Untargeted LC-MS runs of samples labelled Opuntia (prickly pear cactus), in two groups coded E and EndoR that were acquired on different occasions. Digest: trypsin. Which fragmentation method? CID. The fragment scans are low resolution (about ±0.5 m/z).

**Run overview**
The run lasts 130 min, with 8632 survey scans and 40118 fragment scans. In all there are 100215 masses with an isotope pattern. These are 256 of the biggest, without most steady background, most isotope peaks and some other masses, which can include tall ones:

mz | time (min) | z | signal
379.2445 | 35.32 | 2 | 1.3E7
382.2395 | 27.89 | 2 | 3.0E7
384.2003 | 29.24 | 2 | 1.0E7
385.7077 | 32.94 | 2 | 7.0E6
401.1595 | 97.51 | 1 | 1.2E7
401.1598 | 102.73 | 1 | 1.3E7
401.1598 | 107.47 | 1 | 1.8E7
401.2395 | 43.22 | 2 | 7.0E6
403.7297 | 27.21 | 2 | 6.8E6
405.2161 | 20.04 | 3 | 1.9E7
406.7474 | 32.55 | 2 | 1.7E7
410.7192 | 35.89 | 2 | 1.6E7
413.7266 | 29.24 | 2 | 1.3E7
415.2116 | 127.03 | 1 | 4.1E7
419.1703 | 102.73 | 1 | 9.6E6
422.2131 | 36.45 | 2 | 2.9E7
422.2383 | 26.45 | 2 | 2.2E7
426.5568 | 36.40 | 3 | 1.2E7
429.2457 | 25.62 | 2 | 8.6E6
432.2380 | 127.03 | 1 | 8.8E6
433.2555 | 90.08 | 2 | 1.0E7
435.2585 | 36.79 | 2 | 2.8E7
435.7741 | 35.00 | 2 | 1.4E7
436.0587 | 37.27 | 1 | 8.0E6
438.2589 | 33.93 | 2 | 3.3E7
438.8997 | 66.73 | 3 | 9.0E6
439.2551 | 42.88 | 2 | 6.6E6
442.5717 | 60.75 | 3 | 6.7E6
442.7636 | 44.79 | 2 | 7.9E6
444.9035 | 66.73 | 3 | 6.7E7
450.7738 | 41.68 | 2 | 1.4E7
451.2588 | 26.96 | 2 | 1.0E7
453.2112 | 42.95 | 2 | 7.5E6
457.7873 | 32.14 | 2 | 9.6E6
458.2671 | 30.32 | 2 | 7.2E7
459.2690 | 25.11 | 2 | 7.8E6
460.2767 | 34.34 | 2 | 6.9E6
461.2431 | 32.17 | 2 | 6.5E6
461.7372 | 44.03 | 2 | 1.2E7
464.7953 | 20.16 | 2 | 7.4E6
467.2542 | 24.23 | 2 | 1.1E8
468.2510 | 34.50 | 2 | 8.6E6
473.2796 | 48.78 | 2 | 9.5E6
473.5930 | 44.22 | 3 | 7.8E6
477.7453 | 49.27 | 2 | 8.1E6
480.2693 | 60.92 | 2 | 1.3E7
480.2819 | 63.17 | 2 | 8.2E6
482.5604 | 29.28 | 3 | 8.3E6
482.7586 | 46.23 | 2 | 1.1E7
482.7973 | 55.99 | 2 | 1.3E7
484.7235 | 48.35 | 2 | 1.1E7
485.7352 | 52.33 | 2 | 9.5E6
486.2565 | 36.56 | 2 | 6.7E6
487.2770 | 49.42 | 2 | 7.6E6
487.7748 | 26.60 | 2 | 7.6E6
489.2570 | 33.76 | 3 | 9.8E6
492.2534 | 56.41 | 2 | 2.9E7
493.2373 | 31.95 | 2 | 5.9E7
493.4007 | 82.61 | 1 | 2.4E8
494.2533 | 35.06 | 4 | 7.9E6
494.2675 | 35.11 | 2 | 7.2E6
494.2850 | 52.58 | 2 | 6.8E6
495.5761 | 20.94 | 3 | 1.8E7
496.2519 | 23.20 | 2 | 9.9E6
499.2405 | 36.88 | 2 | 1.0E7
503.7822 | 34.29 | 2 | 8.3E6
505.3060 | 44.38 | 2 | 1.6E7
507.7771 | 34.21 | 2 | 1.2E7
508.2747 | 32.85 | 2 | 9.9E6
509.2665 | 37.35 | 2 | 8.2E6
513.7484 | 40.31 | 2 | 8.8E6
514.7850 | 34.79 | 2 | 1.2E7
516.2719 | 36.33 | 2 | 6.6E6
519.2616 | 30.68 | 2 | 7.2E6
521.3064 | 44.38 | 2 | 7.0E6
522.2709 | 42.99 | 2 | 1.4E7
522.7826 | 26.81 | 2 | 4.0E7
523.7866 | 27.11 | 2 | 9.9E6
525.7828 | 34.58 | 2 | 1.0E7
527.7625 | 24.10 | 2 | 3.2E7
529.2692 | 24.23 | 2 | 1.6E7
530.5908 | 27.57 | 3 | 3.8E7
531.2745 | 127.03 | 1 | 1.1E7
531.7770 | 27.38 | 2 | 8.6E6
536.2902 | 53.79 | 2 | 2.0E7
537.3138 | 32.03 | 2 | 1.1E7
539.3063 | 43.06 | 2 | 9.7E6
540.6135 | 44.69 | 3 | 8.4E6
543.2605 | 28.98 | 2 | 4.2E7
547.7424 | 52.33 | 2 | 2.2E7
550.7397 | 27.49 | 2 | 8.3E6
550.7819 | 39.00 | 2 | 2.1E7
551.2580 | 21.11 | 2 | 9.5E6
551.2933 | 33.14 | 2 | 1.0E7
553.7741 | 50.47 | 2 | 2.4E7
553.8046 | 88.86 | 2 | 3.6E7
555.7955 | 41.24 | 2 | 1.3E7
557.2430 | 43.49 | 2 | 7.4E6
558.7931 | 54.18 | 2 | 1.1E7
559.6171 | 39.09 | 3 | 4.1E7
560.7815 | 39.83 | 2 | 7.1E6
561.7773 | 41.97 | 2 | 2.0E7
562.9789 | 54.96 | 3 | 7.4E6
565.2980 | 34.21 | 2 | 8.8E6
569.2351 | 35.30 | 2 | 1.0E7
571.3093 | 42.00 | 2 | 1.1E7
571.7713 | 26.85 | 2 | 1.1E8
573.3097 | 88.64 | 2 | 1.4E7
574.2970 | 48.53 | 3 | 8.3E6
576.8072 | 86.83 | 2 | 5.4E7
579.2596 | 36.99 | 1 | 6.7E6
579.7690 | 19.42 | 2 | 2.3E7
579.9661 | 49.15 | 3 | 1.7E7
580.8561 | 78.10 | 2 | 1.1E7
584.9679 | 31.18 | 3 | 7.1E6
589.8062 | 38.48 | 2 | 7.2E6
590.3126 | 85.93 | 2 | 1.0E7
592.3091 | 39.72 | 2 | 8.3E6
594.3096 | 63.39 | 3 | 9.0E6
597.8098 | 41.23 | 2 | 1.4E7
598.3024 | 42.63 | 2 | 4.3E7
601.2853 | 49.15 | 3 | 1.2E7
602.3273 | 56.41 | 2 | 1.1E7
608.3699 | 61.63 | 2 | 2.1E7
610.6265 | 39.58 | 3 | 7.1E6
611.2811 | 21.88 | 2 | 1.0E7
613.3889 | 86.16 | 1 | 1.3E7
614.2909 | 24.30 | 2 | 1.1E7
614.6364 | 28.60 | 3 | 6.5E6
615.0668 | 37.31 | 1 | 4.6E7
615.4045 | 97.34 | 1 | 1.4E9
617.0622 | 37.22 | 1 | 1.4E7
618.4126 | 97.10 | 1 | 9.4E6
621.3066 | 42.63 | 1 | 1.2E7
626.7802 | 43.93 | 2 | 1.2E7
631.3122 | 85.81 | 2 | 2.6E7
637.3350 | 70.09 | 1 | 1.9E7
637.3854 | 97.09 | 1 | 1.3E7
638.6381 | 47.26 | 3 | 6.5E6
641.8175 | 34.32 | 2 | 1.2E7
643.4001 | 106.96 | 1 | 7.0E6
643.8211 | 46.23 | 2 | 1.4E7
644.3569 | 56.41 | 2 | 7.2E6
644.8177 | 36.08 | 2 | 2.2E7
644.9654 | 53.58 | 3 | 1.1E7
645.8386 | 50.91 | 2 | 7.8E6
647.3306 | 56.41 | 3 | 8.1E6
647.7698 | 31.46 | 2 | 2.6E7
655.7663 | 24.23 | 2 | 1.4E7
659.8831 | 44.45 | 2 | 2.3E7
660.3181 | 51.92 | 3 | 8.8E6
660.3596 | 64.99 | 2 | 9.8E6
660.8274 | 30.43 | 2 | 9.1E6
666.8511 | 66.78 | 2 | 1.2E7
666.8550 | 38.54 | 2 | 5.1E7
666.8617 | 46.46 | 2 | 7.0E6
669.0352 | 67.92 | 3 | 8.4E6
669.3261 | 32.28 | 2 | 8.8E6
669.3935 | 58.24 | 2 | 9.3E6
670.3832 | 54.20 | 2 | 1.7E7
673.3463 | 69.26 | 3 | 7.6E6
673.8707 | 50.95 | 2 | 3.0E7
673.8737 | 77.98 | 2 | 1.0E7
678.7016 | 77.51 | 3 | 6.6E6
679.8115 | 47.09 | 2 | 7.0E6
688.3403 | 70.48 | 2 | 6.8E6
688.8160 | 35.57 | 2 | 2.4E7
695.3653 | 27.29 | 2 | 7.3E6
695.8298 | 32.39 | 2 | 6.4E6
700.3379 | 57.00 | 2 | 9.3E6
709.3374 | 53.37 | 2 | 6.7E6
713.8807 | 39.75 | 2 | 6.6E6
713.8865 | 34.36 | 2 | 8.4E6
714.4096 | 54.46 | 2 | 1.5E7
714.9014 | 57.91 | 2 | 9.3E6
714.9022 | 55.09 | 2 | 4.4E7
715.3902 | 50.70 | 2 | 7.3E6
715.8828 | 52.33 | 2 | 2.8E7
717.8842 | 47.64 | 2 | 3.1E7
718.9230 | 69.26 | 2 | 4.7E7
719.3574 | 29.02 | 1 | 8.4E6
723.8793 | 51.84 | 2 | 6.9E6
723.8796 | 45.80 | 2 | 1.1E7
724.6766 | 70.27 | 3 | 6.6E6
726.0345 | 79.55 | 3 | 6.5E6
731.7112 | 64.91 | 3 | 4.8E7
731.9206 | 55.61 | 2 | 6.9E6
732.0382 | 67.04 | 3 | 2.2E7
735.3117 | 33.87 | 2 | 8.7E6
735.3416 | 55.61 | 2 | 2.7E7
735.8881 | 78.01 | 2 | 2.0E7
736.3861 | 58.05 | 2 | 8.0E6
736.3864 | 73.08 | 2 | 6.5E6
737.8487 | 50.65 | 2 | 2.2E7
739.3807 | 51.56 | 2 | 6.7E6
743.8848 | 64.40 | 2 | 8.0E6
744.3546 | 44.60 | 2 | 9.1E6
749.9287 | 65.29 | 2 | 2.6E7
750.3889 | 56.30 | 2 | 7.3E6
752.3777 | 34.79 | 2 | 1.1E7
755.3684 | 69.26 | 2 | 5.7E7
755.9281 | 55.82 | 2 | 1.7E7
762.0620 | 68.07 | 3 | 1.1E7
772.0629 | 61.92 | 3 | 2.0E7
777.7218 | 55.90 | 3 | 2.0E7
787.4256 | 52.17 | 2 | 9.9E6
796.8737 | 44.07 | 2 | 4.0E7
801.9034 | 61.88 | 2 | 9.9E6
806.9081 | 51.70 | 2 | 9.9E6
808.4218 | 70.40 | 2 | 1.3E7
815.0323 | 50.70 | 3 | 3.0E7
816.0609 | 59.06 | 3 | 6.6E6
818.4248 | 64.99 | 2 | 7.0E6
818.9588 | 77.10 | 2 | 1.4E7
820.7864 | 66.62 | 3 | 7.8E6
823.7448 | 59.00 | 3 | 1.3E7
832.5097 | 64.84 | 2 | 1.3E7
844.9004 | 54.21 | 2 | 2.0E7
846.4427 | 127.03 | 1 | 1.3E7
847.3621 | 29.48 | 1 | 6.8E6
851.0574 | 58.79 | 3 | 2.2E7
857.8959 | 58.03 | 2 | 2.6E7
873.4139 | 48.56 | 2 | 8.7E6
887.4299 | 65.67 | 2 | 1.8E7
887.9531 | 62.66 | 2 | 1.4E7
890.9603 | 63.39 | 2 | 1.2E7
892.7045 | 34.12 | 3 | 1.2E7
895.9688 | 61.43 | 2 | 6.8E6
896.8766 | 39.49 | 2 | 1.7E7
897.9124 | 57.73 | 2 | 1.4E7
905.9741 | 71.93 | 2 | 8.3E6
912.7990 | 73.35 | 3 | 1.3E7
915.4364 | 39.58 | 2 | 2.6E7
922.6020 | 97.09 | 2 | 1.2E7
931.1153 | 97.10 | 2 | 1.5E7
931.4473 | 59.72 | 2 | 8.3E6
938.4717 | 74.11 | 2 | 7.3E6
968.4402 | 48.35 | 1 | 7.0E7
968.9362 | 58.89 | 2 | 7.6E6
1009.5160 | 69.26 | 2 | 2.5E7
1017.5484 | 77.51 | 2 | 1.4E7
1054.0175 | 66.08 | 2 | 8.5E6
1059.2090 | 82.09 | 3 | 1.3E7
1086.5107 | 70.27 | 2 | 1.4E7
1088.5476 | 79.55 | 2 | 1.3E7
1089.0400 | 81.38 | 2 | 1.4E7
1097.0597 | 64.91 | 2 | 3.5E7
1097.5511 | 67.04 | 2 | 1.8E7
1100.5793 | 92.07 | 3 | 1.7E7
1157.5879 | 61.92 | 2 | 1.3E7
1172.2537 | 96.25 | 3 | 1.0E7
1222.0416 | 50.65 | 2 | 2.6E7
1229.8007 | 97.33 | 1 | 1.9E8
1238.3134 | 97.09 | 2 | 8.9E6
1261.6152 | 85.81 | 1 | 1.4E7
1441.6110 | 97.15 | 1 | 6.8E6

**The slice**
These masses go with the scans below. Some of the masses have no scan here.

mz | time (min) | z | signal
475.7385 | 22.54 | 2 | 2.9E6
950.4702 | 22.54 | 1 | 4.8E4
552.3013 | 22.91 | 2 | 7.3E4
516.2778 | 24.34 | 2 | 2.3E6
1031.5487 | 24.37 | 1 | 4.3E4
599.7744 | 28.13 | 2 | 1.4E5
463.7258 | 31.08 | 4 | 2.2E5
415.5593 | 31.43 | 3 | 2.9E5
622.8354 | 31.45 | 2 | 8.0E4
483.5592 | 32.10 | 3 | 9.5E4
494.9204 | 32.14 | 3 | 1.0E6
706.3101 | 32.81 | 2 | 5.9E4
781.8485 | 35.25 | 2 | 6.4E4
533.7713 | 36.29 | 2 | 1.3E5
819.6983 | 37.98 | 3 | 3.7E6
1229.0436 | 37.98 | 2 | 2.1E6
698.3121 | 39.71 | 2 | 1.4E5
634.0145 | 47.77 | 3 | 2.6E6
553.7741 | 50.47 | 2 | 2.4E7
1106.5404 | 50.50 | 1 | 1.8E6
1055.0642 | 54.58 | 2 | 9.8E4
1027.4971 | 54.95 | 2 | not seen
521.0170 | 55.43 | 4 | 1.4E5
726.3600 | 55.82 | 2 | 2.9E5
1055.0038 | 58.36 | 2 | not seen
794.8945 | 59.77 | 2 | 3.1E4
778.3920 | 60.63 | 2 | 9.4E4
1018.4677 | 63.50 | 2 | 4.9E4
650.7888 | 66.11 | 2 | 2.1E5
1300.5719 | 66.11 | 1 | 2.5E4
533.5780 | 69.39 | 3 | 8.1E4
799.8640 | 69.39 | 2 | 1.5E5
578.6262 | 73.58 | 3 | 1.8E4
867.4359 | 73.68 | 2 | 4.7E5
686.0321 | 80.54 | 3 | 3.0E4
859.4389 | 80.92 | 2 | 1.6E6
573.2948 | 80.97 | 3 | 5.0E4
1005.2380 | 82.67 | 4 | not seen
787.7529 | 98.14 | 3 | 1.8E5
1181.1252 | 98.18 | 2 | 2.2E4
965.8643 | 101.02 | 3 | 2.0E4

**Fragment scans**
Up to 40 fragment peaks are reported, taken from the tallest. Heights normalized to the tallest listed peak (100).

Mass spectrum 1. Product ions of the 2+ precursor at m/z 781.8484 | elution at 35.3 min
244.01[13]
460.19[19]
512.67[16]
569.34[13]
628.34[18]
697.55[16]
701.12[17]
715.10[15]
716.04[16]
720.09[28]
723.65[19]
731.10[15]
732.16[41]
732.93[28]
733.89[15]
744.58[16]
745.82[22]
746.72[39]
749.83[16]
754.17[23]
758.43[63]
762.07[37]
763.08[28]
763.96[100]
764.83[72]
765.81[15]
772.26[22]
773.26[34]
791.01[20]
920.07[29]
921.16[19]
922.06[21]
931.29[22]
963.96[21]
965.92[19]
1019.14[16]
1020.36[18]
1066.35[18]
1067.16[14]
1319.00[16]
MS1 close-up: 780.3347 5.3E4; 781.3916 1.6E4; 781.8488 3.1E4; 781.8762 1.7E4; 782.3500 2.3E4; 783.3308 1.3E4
Fragment annotation: 244.01 = y2 +PK; 720.09 = y6; 791.01 = y7 +A; 920.07 = y8 +E; 1019.14 = y9 +V; 731.10 = y13^2; 772.26 = b7; 754.17 = b7-H2O; 921.16 = y8 isotope
Top candidate: TPSEEVEASEMEPK
P(correct): 90%

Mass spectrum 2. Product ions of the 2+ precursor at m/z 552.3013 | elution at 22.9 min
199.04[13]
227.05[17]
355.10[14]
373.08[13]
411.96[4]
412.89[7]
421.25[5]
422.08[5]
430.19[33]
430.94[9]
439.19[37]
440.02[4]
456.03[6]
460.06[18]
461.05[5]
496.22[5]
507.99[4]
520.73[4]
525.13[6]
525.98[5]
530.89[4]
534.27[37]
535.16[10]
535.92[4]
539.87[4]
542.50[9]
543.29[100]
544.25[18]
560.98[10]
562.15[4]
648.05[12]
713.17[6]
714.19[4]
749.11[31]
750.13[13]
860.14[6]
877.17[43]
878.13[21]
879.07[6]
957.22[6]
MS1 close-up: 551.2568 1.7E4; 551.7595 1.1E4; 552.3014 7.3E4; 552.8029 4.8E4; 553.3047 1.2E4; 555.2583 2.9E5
Fragment annotation: 373.08 = y3 +PEK; 460.06 = y4 +S; 560.98 = y5 +T; 648.05 = y6 +S; 749.11 = y7 +T; 877.17 = y8 +Q; 439.19 = y8^2; 227.05 = b2 +LL; 355.10 = b3 +Q; 456.03 = b4 +T; 957.22 = b9; 860.14 = y8-NH3; 430.19 = y8-H2O^2; 525.13 = b5-H2O; 713.17 = b7-H2O; 199.04 = a2; 543.29 = parent-H2O^2; 461.05 = y4 isotope; 562.15 = y5 isotope; 750.13 = y7 isotope; 878.13 = y8 isotope
Top candidate: LLQTSTSPEK
P(correct): 99%

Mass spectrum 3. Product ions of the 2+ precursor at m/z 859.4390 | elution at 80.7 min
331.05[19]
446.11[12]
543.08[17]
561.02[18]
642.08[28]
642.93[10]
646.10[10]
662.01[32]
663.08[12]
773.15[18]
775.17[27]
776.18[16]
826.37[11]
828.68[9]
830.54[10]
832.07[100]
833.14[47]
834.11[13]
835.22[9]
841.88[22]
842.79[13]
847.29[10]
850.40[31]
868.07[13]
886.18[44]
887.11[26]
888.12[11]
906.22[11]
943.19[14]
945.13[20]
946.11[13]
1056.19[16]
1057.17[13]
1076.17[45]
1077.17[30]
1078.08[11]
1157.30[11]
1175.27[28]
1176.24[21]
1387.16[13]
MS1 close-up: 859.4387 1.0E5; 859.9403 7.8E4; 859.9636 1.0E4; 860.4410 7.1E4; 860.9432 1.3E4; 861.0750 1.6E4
Fragment annotation: 331.05 = y3 +PSK; 446.11 = y4 +D; 561.02 = y5 +D; 662.01 = y6 +T; 775.17 = y7 +L; 832.07 = y8 +G; 945.13 = y9 +L; 1076.17 = y10 +M; 1175.27 = y11 +V; 543.08 = b6; 642.08 = b7 +V; 773.15 = b8 +M; 886.18 = b9 +L; 943.19 = b10 +G; 1056.19 = b11 +L; 1157.30 = b12 +T; 868.07 = b9-H2O; 850.40 = parent-H2O^2; 642.93 = b7 isotope; 663.08 = y6 isotope; 776.18 = y7 isotope; 833.14 = y8 isotope; 887.11 = b9 isotope; 946.11 = y9 isotope; 1057.17 = b11 isotope; 1077.17 = y10 isotope; 1176.24 = y11 isotope
Top candidate: DGLSGLVMLGLTDDPSK
P(correct): 99%

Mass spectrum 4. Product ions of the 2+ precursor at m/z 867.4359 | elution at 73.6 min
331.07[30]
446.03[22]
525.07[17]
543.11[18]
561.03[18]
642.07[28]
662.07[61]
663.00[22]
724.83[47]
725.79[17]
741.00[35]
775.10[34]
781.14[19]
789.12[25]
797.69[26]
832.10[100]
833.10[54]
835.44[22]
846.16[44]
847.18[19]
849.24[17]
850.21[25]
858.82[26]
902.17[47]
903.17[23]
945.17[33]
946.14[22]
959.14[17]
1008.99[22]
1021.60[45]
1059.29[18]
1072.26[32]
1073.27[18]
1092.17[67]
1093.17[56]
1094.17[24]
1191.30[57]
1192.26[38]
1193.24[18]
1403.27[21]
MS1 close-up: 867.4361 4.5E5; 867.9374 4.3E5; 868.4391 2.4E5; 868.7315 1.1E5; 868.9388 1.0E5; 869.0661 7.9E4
Relative to scan 3, the neutral mass is about 15.99 Da heavier. Recurring here: that scan's b7, y3, y4, y5, y6, y7, y8 and y9. Moved by the same mass: scan 3's b8 to 789.12, b9 to 902.17, b10 to 959.14, b11 to 1072.26, y10 to 1092.17.
Fragment annotation: 331.07 = y3 +PSK; 446.03 = y4 +D; 561.03 = y5 +D; 662.07 = y6 +T; 775.10 = y7 +L; 832.10 = y8 +G; 945.17 = y9 +L; 1092.17 = y10 +M[+15.9949]; 1191.30 = y11 +V; 724.83 = y14^2 +SGL; 781.14 = y15^2 +L; 543.11 = b6; 642.07 = b7 +V; 789.12 = b8 +M[+15.9949]; 902.17 = b9 +L; 959.14 = b10 +G; 1072.26 = b11 +L; 1403.27 = b14 +TDD; 525.07 = b6-H2O; 663.00 = y6 isotope; 833.10 = y8 isotope; 903.17 = b9 isotope; 946.14 = y9 isotope; 1073.27 = b11 isotope; 1093.17 = y10 isotope; 1192.26 = y11 isotope
Top candidate: DGLSGLVM[+15.9949]LGLTDDPSK
P(correct): 99%

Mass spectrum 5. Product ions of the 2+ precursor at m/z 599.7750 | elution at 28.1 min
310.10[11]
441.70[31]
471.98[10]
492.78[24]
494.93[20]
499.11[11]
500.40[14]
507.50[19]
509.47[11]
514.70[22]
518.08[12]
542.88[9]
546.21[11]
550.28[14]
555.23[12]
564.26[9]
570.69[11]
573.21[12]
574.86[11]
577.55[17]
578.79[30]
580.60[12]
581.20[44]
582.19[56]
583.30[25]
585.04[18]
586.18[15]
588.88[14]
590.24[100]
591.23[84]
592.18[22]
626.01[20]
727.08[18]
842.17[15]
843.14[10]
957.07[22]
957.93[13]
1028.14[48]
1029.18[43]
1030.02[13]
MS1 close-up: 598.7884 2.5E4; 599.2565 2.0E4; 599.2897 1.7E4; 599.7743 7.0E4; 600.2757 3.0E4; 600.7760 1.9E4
Fragment annotation: 494.93 = y4; 626.01 = y5 +M; 727.08 = y6 +T; 842.17 = y7 +D; 957.07 = y8 +D; 1028.14 = y9 +A; 514.70 = y9^2; 550.28 = y10^2 +A; 471.98 = b5; 843.14 = y7 isotope; 957.93 = y8 isotope
Top candidate: VAADDTMNAYK
P(correct): 99%

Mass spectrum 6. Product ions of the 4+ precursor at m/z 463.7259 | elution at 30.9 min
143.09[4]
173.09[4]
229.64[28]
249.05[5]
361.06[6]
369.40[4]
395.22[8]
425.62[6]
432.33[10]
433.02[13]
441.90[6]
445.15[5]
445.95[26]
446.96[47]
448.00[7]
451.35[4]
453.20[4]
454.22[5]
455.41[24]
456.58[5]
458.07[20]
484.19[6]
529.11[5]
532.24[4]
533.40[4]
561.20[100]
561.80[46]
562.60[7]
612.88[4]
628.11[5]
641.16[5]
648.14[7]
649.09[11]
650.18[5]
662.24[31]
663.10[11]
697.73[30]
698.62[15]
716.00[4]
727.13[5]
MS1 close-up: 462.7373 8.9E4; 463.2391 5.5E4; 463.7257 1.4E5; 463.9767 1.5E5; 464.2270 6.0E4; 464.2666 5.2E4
Fragment annotation: 361.06 = y3 +ADR; 458.07 = y4 +P; 229.64 = y4^2; 561.20 = y15^3; 532.24 = b10^2; 662.24 = b12^2 +PY; 697.73 = b13^2 +A; 143.09 = a2
Top candidate: GLGM[+15.9949]HVISHDPYAPADR
P(correct): 90%

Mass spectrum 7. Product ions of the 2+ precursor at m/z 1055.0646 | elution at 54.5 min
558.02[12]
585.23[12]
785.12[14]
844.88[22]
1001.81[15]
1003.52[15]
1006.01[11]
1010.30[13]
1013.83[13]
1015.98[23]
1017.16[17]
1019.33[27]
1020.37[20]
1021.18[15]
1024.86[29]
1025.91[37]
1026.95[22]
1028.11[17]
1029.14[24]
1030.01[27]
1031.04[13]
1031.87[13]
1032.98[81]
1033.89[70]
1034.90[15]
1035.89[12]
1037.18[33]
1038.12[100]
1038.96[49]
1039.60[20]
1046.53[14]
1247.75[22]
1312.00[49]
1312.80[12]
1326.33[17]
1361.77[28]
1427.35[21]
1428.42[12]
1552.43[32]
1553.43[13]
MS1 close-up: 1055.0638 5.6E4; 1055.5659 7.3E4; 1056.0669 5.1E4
Fragment annotation: -
Top candidate: no confident match

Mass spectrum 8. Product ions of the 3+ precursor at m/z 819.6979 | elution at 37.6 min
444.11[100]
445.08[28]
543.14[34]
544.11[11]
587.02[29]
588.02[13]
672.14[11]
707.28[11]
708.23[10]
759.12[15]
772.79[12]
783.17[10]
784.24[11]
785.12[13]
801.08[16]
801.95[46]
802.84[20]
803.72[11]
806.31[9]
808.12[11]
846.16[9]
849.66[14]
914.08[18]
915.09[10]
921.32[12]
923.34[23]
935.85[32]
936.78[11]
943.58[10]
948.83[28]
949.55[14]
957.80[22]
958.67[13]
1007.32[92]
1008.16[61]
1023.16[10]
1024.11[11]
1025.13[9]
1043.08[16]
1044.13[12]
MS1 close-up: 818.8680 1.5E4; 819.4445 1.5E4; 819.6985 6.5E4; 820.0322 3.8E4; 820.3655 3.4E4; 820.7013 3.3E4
Fragment annotation: 444.11 = y4; 543.14 = y5 +V; 672.14 = y6 +E; 759.12 = y7 +S; 846.16 = y8 +S; 935.85 = y18^2; 587.02 = b5; 785.12 = b7 +PT; 914.08 = b8 +E; 1043.08 = b9 +E; 806.31 = b15^2; 849.66 = b16^2 +S; 957.80 = b18^2 +SE; 1007.32 = b19^2 +V; 948.83 = b18-H2O^2; 445.08 = y4 isotope; 544.11 = y5 isotope; 915.09 = b8 isotope; 1044.13 = b9 isotope
Top candidate: EEAEQPTEEPAAEEASSEVPAEK
P(correct): 90%

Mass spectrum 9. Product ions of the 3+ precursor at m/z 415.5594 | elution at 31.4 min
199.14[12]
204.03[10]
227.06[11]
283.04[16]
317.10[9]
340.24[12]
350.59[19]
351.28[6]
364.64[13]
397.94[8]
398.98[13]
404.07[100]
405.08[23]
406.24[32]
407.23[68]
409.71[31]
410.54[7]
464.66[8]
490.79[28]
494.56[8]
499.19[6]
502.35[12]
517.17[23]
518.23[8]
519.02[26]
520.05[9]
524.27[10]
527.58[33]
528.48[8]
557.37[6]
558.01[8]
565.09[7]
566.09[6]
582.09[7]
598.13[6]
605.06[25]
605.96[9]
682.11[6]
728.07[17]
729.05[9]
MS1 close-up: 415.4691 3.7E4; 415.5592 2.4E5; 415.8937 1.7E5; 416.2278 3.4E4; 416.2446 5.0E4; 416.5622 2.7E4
Fragment annotation: 204.03 = y2 +GK; 317.10 = y3 +L; 404.07 = y4 +S; 517.17 = y5 +I; 502.35 = y9^2; 565.09 = b5; 283.04 = b5^2; 728.07 = b6 +Y; 364.64 = b6^2; 464.66 = b8^2 +IS; 499.19 = y5-H2O; 409.71 = parent-H2O^3; 518.23 = y5 isotope; 729.05 = b6 isotope
Top candidate: LQHGEYISLGK
P(correct): 99%

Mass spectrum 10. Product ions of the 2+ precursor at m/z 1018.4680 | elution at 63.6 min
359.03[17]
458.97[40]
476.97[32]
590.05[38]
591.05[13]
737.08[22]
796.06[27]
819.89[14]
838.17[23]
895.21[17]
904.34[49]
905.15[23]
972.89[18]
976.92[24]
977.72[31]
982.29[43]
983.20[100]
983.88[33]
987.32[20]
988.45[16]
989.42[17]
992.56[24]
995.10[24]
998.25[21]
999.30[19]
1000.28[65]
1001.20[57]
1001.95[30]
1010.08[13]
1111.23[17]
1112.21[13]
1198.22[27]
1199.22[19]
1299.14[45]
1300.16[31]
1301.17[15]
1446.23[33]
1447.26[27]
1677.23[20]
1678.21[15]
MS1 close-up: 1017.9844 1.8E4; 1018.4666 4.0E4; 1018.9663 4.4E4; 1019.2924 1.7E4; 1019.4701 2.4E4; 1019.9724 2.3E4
Fragment annotation: 359.03 = y3 +PDK; 796.06 = y7; 895.21 = y8 +V; 982.29 = y9 +S; 1111.23 = y10 +E; 1198.22 = y11 +S; 1299.14 = y12 +T; 1446.23 = y13 +F; 904.34 = y16^2 +TFL; 476.97 = b4; 590.05 = b5 +L; 737.08 = b6 +F; 838.17 = b7 +T; 458.97 = b4-H2O; 1010.08 = parent-NH3^2; 591.05 = b5 isotope; 1112.21 = y10 isotope; 1199.22 = y11 isotope; 1300.16 = y12 isotope; 1447.26 = y13 isotope
Top candidate: [+42.0106]-ADTFLFTSESVNEGHPDK
P(correct): 99%

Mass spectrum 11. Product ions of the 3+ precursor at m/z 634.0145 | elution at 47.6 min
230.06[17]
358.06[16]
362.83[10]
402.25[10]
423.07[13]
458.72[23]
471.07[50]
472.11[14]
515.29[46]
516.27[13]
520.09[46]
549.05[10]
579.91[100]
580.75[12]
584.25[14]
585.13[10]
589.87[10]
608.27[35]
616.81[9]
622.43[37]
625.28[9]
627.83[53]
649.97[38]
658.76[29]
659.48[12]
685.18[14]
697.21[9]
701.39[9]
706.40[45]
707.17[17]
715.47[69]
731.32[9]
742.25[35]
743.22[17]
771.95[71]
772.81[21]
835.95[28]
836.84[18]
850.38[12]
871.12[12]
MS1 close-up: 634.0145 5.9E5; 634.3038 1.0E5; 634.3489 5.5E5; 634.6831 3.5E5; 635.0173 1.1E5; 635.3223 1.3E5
Fragment annotation: -
Top candidate: unassigned

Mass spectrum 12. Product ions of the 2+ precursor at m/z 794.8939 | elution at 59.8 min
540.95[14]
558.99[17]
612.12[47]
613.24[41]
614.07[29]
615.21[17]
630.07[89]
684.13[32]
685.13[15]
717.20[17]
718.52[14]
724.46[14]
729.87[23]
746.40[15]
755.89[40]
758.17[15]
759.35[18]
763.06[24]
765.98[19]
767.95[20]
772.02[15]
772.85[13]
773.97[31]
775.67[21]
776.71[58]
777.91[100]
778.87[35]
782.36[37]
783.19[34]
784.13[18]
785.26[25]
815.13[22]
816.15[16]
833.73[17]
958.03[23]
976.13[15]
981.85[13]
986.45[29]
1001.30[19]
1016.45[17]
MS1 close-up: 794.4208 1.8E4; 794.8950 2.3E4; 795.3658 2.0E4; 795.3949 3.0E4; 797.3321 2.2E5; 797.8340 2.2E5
Fragment annotation: 684.13 = y6; 815.13 = y7 +M; 1001.30 = y8 +W; 773.97 = b8; 976.13 = b10 +MA; 685.13 = y6 isotope
Top candidate: SAAGTAEWMAPEVLR
P(correct): 40%

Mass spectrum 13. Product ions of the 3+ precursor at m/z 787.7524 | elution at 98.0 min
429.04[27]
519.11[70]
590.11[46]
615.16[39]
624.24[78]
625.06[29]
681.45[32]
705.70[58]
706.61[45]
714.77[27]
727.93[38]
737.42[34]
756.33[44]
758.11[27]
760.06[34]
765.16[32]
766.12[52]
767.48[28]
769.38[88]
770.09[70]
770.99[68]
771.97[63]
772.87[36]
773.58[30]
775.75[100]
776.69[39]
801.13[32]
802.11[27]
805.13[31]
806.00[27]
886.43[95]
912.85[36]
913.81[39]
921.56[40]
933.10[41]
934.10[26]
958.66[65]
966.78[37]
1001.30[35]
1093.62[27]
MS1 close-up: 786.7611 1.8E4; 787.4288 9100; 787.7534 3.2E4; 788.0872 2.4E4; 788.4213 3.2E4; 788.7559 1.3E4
Fragment annotation: 519.11 = y5; 590.11 = y6 +A; 805.13 = y8 +NT; 933.10 = y9 +Q; 624.24 = y12^2 +NSL; 737.42 = y14^2 +LI; 966.78 = y18^2; 429.04 = b4; 801.13 = b7 +PFQ; 1001.30 = b9 +SL; 714.77 = b13^2; 886.43 = b16^2 +QNT; 1093.62 = b21^2; 934.10 = y9 isotope
Top candidate: IDLSPFQSLINSLQNTASSVAR
P(correct): 90%

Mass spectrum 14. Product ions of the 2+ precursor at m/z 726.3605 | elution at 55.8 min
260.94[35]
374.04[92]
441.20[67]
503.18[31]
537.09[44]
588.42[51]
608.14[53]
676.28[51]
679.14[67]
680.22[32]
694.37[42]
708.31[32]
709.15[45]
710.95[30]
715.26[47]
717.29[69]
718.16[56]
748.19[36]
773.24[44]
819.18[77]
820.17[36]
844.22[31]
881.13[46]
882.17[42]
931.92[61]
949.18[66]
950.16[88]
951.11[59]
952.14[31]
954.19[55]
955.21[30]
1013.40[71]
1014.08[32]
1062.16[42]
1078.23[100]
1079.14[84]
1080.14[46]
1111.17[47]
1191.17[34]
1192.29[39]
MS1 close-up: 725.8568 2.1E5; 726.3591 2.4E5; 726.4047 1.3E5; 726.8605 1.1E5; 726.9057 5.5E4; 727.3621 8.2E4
Fragment annotation: 748.19 = y6; 819.18 = y7 +A; 950.16 = y8 +M; 1078.23 = y9 +Q; 1191.17 = y10 +I; 260.94 = b2 +M[+15.9949]L; 374.04 = b3 +I; 717.29 = parent-H2O^2; 820.17 = y7 isotope; 951.11 = y8 isotope; 1079.14 = y9 isotope
Top candidate: M[+15.9949]LIQMAETELEK
P(correct): 90%

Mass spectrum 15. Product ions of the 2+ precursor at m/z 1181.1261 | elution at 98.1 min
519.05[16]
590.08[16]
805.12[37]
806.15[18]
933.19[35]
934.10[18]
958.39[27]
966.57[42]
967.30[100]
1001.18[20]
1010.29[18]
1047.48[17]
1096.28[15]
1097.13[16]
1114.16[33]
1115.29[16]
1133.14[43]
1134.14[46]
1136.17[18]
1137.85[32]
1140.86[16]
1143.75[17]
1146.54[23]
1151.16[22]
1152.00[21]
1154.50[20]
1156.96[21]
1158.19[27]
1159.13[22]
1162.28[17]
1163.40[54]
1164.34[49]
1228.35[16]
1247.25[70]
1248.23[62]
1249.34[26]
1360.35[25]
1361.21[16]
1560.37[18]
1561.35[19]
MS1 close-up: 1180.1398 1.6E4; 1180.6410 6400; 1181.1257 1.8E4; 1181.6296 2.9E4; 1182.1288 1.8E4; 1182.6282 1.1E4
Same neutral mass as scan 13, at another charge and at about the same time. Shared peaks include that scan's b9, y5, y6, y8 and y9.
Fragment annotation: 519.05 = y5; 590.08 = y6 +A; 805.12 = y8 +NT; 933.19 = y9 +Q; 1133.14 = y11 +SL; 1247.25 = y12 +N; 1360.35 = y13 +I; 1560.37 = y15 +SL; 967.30 = y18^2 +PFQ; 1010.29 = y19^2 +S; 1001.18 = b9; 1114.16 = b10 +I; 1228.35 = b11 +N; 1096.28 = b10-H2O; 1097.13 = b10-NH3; 806.15 = y8 isotope; 934.10 = y9 isotope; 1115.29 = b10 isotope; 1248.23 = y12 isotope; 1361.21 = y13 isotope; 1561.35 = y15 isotope
Top candidate: IDLSPFQSLINSLQNTASSVAR
P(correct): 90%

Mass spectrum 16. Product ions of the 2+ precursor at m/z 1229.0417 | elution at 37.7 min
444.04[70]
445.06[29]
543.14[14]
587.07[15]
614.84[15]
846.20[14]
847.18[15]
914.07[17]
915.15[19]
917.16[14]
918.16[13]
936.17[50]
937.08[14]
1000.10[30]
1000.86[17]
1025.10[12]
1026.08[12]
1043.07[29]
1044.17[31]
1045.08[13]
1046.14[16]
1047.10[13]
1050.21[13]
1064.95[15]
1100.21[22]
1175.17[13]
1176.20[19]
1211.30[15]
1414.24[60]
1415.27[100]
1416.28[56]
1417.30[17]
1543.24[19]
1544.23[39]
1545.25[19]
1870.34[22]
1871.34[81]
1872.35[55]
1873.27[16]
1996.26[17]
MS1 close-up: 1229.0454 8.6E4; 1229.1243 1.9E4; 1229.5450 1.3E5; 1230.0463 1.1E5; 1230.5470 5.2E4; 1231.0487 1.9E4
The same neutral mass as scan 8, in a different charge state and at about the same time. Recurring here: scan 8's b5, b8, b9, y4, y5, y8 and y18^2.
Fragment annotation: 444.04 = y4; 543.14 = y5 +V; 846.20 = y8 +SSE; 917.16 = y9 +A; 1046.14 = y10 +E; 1175.17 = y11 +E; 1414.24 = y14 +PAA; 1543.24 = y15 +E; 936.17 = y18^2 +PTE; 1000.10 = y19^2 +Q; 1100.21 = y21^2 +AE; 587.07 = b5; 914.07 = b8 +PTE; 1043.07 = b9 +E; 1211.30 = b11 +PA; 1025.10 = b9-H2O; 1026.08 = b9-NH3; 1047.10 = y10 isotope
Top candidate: EEAEQPTEEPAAEEASSEVPAEK
P(correct): 99%

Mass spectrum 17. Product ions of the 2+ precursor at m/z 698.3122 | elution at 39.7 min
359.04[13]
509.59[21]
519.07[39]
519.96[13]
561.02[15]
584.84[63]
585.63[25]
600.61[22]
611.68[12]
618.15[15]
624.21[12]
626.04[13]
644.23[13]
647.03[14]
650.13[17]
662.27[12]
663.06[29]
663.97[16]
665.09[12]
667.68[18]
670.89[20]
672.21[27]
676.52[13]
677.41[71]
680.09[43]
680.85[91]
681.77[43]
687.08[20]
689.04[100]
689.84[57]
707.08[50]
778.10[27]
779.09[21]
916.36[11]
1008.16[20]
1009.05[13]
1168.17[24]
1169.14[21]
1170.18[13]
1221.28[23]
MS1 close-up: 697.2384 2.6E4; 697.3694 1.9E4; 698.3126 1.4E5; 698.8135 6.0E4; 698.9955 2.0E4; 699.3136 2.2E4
Fragment annotation: 359.04 = y3 +AIR; 519.07 = y4 +C[+57.0215]; 650.13 = y5 +M; 707.08 = y6 +G; 778.10 = y7 +A; 1008.16 = y9 +TE; 1168.17 = y10 +C[+57.0215]; 584.84 = y10^2; 618.15 = b5; 1221.28 = b11; 519.96 = y4 isotope; 1009.05 = y9 isotope; 1169.14 = y10 isotope
Top candidate: NIC[+57.0215]TEAGMC[+57.0215]AIR
P(correct): 99%

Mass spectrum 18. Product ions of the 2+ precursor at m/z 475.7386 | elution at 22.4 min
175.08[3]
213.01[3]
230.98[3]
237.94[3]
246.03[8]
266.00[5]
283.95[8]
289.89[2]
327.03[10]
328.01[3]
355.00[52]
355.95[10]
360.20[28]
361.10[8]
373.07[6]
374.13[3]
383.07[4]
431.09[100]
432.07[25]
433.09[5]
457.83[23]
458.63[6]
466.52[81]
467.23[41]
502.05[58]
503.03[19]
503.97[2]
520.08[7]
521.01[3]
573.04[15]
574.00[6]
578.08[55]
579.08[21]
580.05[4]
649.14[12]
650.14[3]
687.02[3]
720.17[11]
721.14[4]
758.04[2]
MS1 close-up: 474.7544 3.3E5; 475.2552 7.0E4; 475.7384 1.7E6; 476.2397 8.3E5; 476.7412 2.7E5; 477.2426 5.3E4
Fragment annotation: 175.08 = y1 +R; 246.03 = y2 +A; 360.20 = y3 +N; 431.09 = y4 +A; 578.08 = y5 +F; 649.14 = y6 +A; 720.17 = y7 +A; 230.98 = b2 +ET; 373.07 = b4 +AA; 520.08 = b5 +F; 213.01 = b2-H2O; 283.95 = b3-H2O; 355.00 = b4-H2O; 502.05 = b5-H2O; 573.04 = b6-H2O; 466.52 = parent-H2O^2; 355.95 = b4-H2O isotope; 361.10 = y3 isotope; 432.07 = y4 isotope; 503.03 = b5-H2O isotope; 521.01 = b5 isotope; 574.00 = b6-H2O isotope; 579.08 = y5 isotope; 650.14 = y6 isotope; 721.14 = y7 isotope
Top candidate: ETAAFANAR
P(correct): 99%

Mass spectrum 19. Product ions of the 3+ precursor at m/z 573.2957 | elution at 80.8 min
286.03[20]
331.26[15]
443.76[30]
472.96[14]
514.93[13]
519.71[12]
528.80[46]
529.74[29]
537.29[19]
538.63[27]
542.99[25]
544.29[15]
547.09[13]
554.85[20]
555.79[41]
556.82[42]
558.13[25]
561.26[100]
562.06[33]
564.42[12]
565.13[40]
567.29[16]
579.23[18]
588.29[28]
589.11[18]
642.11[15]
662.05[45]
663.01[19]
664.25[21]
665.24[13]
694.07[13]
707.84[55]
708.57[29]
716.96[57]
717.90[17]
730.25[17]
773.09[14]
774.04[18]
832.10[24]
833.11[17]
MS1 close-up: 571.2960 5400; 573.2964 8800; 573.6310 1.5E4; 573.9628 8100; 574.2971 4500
Same neutral mass as scan 3, in a different charge state and at about the same time. Shared peaks include scan 3's b7, y5, y6 and y8.
Fragment annotation: 561.26 = y5; 662.05 = y6 +T; 832.10 = y8 +GL; 472.96 = y9^2 +L; 538.63 = y10^2 +M; 588.29 = y11^2 +V; 716.96 = y14^2 +SGL; 286.03 = b3 +DGL; 642.11 = b7; 443.76 = b9^2 +ML; 528.80 = b11^2 +GL; 694.07 = b14^2 +TDD; 519.71 = b11-H2O^2; 542.99 = b6 or y5-H2O; 579.23 = b12^2 or y11-H2O^2; 773.09 = b8 or y15^2; 567.29 = parent-H2O^3; 663.01 = y6 isotope
Top candidate: DGLSGLVMLGLTDDPSK
P(correct): 99%

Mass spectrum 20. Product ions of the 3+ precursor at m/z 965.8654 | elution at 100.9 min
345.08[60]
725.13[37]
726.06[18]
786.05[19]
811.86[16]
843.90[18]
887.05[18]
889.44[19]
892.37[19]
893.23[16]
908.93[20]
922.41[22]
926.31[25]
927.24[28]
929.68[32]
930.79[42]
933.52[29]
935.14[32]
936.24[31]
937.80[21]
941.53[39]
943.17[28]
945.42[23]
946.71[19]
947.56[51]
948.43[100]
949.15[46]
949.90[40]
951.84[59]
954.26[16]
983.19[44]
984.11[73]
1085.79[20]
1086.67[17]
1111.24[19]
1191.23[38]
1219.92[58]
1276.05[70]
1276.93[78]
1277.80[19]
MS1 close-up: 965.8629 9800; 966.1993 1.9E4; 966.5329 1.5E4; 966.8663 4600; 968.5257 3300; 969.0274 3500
Fragment annotation: 345.08 = y3 +PTK; 983.19 = y9; 1111.24 = y10 +Q; 1085.79 = y20^2; 725.13 = b6; 786.05 = b14^2; 843.90 = b15^2 +D; 1191.23 = b21^2; 1219.92 = b22^2 +G; 1276.05 = b23^2 +I; 726.06 = b6 isotope
Top candidate: LFSDYVPNPVLVIIDVQPEELGIPTK
P(correct): 60%

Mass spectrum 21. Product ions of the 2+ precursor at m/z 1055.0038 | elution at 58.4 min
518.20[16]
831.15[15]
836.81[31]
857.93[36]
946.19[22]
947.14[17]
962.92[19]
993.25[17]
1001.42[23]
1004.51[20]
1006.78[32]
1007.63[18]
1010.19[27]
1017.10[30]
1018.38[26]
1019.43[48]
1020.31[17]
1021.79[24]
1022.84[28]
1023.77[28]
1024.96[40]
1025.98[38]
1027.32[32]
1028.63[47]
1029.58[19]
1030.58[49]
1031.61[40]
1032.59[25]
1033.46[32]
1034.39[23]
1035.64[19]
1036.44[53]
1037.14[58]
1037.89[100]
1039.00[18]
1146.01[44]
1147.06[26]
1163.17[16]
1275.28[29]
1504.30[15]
Fragment annotation: 518.20 = y5; 831.15 = y8 +ELA; 1017.10 = y10 +AD; 1275.28 = y12 +EE; 1504.30 = y14 +TQ; 1163.17 = b11; 946.19 = y9 or b9-NH3
Top candidate: VYAEAATQEEADELANSVAK
P(correct): 90%

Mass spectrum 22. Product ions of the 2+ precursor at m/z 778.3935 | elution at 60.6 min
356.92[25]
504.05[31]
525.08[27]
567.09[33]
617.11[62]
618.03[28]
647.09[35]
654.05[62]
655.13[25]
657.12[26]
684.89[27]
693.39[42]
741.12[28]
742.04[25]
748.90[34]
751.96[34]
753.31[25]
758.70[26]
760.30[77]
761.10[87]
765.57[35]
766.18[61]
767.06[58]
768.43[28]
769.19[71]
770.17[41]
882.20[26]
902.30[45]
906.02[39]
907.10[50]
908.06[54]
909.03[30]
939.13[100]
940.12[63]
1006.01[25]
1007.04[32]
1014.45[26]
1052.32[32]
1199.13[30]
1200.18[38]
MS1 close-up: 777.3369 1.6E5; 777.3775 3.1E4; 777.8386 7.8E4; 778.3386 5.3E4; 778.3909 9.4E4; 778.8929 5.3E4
Fragment annotation: 567.09 = y4; 654.05 = y5 +S; 882.20 = y7 +DI; 939.13 = y8 +G; 1052.32 = y9 +I; 356.92 = b3 +DQI; 504.05 = b4 +F; 617.11 = b5 +I; 902.30 = b8 +GDI; 657.12 = b6-NH3; 769.19 = parent-H2O^2; 618.03 = b5 isotope; 655.13 = y5 isotope; 940.12 = y8 isotope
Top candidate: DQIFIGDISTQYR
P(correct): 99%

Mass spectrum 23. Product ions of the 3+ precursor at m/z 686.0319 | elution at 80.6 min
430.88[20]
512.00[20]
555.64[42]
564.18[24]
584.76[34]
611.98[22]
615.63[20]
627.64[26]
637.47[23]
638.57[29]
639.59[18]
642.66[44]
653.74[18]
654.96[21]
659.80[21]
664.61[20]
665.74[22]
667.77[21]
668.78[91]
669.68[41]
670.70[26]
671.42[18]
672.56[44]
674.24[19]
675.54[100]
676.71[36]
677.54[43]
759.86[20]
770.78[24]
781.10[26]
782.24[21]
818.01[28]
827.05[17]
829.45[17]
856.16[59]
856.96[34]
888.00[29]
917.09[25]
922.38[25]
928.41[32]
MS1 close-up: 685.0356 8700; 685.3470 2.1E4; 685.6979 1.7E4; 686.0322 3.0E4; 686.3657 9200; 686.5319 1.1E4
Fragment annotation: -
Top candidate: no peptide assigned

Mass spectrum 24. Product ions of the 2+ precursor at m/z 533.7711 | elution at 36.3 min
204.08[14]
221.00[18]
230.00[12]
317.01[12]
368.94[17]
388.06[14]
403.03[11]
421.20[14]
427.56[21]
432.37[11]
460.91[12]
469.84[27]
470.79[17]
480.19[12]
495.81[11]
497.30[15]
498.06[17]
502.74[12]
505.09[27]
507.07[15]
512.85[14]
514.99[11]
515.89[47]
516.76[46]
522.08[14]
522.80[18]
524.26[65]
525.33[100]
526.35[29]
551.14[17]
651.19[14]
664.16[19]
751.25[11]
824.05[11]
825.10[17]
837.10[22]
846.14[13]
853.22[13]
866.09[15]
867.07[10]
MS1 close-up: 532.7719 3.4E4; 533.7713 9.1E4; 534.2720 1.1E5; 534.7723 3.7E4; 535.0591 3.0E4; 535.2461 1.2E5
Fragment annotation: 204.08 = y2 +GK; 317.01 = y3 +L; 388.06 = y4 +A; 551.14 = y5 +Y; 664.16 = y6 +L; 469.84 = y8^2 +NC[+57.0215]; 403.03 = b4; 515.89 = b5 +L; 846.14 = b8-NH3; 498.06 = b5-H2O or y9^2
Top candidate: AGNC[+57.0215]LYALGK
P(correct): 98%

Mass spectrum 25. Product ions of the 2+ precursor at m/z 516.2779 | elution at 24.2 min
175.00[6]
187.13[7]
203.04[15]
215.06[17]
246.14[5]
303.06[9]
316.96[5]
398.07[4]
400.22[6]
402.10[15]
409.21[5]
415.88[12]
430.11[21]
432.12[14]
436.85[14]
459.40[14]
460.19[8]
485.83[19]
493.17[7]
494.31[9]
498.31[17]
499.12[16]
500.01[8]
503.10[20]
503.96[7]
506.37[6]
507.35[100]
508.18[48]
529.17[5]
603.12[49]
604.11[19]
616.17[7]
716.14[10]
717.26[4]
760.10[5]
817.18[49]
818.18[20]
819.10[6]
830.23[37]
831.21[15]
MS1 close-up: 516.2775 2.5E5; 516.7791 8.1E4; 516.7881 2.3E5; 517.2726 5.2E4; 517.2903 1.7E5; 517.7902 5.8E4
Fragment annotation: 175.00 = y1 +R; 303.06 = y2 +Q; 432.12 = y3 +E; 503.10 = y4 +A; 616.17 = y5 +L; 817.18 = y8 +GGS; 409.21 = y8^2; 215.06 = b2 +LT; 529.17 = b6; 400.22 = y8-H2O^2; 398.07 = b5-H2O; 187.13 = a2; 507.35 = parent-H2O^2; 503.96 = y4 isotope; 818.18 = y8 isotope
Top candidate: LTGGSLAEQR
P(correct): 99%

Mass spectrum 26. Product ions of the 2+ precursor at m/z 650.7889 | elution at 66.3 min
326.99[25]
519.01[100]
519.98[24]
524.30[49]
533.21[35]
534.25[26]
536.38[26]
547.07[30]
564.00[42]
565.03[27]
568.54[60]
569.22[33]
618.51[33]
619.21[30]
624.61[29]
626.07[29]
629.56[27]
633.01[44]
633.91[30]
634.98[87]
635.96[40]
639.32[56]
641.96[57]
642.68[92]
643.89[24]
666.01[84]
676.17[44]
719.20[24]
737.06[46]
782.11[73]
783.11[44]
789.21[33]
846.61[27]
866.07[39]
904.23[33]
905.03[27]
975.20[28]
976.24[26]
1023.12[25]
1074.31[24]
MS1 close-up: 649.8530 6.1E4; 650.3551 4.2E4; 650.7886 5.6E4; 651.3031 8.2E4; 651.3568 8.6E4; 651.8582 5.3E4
Fragment annotation: 519.01 = y4; 666.01 = y5 +F; 737.06 = y6 +A; 866.07 = y7 +E; 564.00 = b5; 634.98 = b6 +A; 782.11 = b7 +F; 519.98 = y4 isotope; 635.96 = b6 isotope; 783.11 = b7 isotope
Top candidate: SSFIEAFQQDE
P(correct): 90%

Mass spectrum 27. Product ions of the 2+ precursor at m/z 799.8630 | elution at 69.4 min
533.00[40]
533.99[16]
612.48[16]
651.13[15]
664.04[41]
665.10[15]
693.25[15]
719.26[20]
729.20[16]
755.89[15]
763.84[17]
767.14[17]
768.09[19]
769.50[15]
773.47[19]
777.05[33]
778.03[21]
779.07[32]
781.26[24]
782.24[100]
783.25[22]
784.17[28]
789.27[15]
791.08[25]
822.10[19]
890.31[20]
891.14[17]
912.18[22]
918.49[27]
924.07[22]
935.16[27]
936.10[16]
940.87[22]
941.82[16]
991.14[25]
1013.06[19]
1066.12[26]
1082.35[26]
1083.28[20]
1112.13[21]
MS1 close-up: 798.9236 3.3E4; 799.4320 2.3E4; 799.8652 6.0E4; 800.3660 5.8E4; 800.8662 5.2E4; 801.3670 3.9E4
Fragment annotation: 533.00 = y4; 664.04 = y5 +M; 777.05 = y6 +L; 890.31 = y7 +I; 822.10 = b7; 935.16 = b8 +L; 1066.12 = b9 +M; 533.99 = y4 isotope; 665.10 = y5 isotope; 778.03 = y6 isotope; 936.10 = b8 isotope
Top candidate: AVDMYEILMDENR
P(correct): 90%

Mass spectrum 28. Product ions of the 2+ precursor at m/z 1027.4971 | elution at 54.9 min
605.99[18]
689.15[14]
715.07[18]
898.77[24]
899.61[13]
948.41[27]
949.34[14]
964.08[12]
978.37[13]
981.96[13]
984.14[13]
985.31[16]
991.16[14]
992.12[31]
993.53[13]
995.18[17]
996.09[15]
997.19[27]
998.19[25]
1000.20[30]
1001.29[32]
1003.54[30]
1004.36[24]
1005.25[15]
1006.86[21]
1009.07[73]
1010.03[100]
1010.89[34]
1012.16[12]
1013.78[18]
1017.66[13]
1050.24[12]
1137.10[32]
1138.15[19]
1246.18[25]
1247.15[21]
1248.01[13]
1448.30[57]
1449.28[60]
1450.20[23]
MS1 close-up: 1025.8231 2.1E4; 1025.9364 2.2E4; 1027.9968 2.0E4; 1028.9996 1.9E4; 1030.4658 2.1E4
Fragment annotation: 689.15 = y6; 1050.24 = y9 +TEM; 1137.10 = y10 +S; 1448.30 = y13 +PTL; 898.77 = y16^2 +GYQ; 948.41 = y17^2 +V; 605.99 = b6; 1138.15 = y10 isotope; 1449.28 = y13 isotope
Top candidate: SAVGYQPTLSTEMGSLQER
P(correct): 85%

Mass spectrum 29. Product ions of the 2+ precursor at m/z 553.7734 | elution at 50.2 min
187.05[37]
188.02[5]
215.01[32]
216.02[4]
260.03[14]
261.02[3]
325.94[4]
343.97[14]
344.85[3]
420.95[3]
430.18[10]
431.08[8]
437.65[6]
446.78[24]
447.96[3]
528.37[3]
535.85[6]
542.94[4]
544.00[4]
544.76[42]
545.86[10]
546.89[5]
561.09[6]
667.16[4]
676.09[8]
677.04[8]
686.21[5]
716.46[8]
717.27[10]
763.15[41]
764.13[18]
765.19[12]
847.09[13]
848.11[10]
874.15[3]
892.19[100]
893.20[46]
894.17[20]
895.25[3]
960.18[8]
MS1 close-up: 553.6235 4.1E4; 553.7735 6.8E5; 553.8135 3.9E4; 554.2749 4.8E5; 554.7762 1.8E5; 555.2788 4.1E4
Fragment annotation: 260.03 = y2 +LK; 430.18 = y4 +GI; 561.09 = y5 +M; 676.09 = y6 +D; 763.15 = y7 +S; 892.19 = y8 +E; 446.78 = y8^2; 215.01 = b2 +DV; 343.97 = b3 +E; 677.04 = b6 +SDM; 847.09 = b8 +GI; 960.18 = b9 +L; 874.15 = y8-H2O; 325.94 = b3-H2O; 187.05 = a2; 544.76 = parent-H2O^2; 764.13 = y7 isotope; 893.20 = y8 isotope
Top candidate: DVESDMGILK
P(correct): 99%

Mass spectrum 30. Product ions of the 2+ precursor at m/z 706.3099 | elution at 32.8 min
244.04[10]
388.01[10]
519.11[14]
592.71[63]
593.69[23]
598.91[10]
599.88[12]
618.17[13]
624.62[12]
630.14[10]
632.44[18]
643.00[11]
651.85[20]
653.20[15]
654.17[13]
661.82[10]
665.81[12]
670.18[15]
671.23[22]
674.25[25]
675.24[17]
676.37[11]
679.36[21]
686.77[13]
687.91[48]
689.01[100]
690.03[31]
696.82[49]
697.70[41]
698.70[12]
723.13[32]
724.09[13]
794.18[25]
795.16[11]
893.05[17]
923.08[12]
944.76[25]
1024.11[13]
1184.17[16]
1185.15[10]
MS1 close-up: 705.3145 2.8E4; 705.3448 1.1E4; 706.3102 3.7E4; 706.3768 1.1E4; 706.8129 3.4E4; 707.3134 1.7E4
Relative to scan 17, this peptide measures about 16.00 Da heavier. Shared peaks include scan 17's b5 and y4. Moved by the same mass, divided by the ion's charge: that scan's y6 to 723.13, y7 to 794.18, y9 to 1024.11, y10 to 1184.17, y10^2 to 592.71.
Fragment annotation: 519.11 = y4; 723.13 = y6 +GM[+15.9949]; 794.18 = y7 +A; 923.08 = y8 +E; 1024.11 = y9 +T; 1184.17 = y10 +C[+57.0215]; 592.71 = y10^2; 388.01 = b3 +NIC[+57.0215]; 618.17 = b5 +TE; 689.01 = b6 +A; 893.05 = b8 +GM[+15.9949]; 599.88 = b5-H2O; 696.82 = parent-H2O^2; 690.03 = b6 isotope; 724.09 = y6 isotope; 795.16 = y7 isotope; 1185.15 = y10 isotope
Top candidate: NIC[+57.0215]TEAGM[+15.9949]C[+57.0215]AIR
P(correct): 99%

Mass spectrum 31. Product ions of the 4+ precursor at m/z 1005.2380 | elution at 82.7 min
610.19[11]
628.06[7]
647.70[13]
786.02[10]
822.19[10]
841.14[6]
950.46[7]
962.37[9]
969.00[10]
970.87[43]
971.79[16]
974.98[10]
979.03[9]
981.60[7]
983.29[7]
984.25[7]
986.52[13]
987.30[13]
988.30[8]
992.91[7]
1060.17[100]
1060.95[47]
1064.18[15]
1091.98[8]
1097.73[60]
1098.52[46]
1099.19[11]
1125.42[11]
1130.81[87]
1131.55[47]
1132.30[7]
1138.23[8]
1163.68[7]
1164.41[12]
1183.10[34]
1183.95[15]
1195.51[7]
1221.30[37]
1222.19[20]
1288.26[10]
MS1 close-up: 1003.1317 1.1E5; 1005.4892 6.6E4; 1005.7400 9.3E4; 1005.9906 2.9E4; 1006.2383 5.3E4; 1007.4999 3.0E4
Fragment annotation: 610.19 = y5; 786.02 = y13^2; 970.87 = y17^2; 1064.18 = y19^2 +GE; 1195.51 = y21^2 +DF; 1060.17 = y28^3; 1183.10 = y32^3; 1221.30 = y33^3 +D; 1288.26 = y35^3 +SI; 974.98 = b19^2
Top candidate: GVSIDGVVLPYETGEIDFGEPGTN[+0.9840]GQHSFYQLIHQGR
P(correct): 65%

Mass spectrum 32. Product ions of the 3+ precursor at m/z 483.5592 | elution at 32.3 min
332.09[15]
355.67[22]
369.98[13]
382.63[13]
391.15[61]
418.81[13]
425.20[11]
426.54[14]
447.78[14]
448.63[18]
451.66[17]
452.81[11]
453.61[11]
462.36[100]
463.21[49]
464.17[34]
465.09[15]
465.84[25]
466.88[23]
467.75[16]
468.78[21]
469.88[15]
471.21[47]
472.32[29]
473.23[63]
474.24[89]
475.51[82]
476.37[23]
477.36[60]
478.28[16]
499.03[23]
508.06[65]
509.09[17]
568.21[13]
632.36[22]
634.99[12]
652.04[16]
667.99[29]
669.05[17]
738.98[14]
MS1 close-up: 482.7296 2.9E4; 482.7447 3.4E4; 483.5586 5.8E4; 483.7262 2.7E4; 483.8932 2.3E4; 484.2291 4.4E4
Fragment annotation: 508.06 = y4; 667.99 = y5 +C[+57.0215]; 369.98 = y6^2 +A; 475.51 = y8^2 +PN; 499.03 = b4; 355.67 = b6^2 +PN; 391.15 = b7^2 +A; 471.21 = b8^2 +C[+57.0215]; 477.36 = parent-H2O^3; 509.09 = y4 isotope; 669.05 = y5 isotope
Top candidate: VHFDPNAC[+57.0215]PYTK
P(correct): 65%

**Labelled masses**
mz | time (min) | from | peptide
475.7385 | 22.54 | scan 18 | ETAAFANAR
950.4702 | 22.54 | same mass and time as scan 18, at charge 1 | ETAAFANAR
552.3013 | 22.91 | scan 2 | LLQTSTSPEK
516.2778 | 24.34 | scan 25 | LTGGSLAEQR
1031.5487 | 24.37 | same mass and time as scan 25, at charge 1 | LTGGSLAEQR
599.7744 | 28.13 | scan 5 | VAADDTMNAYK
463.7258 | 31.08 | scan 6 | GLGM[+15.9949]HVISHDPYAPADR
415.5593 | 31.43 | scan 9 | LQHGEYISLGK
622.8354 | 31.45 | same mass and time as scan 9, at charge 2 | LQHGEYISLGK
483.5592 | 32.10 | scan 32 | VHFDPNAC[+57.0215]PYTK (uncertain)
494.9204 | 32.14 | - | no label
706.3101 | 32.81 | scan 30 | NIC[+57.0215]TEAGM[+15.9949]C[+57.0215]AIR
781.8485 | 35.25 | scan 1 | TPSEEVEASEMEPK
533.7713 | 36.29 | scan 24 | AGNC[+57.0215]LYALGK
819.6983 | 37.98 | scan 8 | EEAEQPTEEPAAEEASSEVPAEK
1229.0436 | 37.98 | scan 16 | EEAEQPTEEPAAEEASSEVPAEK
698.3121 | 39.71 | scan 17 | NIC[+57.0215]TEAGMC[+57.0215]AIR
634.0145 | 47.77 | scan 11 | no label
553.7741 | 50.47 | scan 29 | DVESDMGILK
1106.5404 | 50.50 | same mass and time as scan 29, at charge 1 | DVESDMGILK
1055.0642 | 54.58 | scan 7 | no label
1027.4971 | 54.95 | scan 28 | SAVGYQPTLSTEMGSLQER
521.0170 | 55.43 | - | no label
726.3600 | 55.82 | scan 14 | M[+15.9949]LIQMAETELEK
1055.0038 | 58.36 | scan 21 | VYAEAATQEEADELANSVAK
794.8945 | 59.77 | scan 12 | SAAGTAEWMAPEVLR (only a guess)
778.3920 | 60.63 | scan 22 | DQIFIGDISTQYR
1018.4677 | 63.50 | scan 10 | [+42.0106]-ADTFLFTSESVNEGHPDK
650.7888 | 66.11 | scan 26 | SSFIEAFQQDE
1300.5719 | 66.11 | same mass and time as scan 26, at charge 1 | SSFIEAFQQDE
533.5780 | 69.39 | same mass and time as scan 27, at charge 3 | AVDMYEILMDENR
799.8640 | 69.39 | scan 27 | AVDMYEILMDENR
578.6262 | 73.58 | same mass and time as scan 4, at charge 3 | DGLSGLVM[+15.9949]LGLTDDPSK
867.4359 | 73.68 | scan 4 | DGLSGLVM[+15.9949]LGLTDDPSK
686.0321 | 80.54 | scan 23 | no label
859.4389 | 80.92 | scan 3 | DGLSGLVMLGLTDDPSK
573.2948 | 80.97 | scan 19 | DGLSGLVMLGLTDDPSK
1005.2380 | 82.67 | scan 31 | GVSIDGVVLPYETGEIDFGEPGTN[+0.9840]GQHSFYQLIHQGR (uncertain)
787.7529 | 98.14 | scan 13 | IDLSPFQSLINSLQNTASSVAR
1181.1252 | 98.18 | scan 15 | IDLSPFQSLINSLQNTASSVAR
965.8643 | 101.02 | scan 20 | LFSDYVPNPVLVIIDVQPEELGIPTK (uncertain)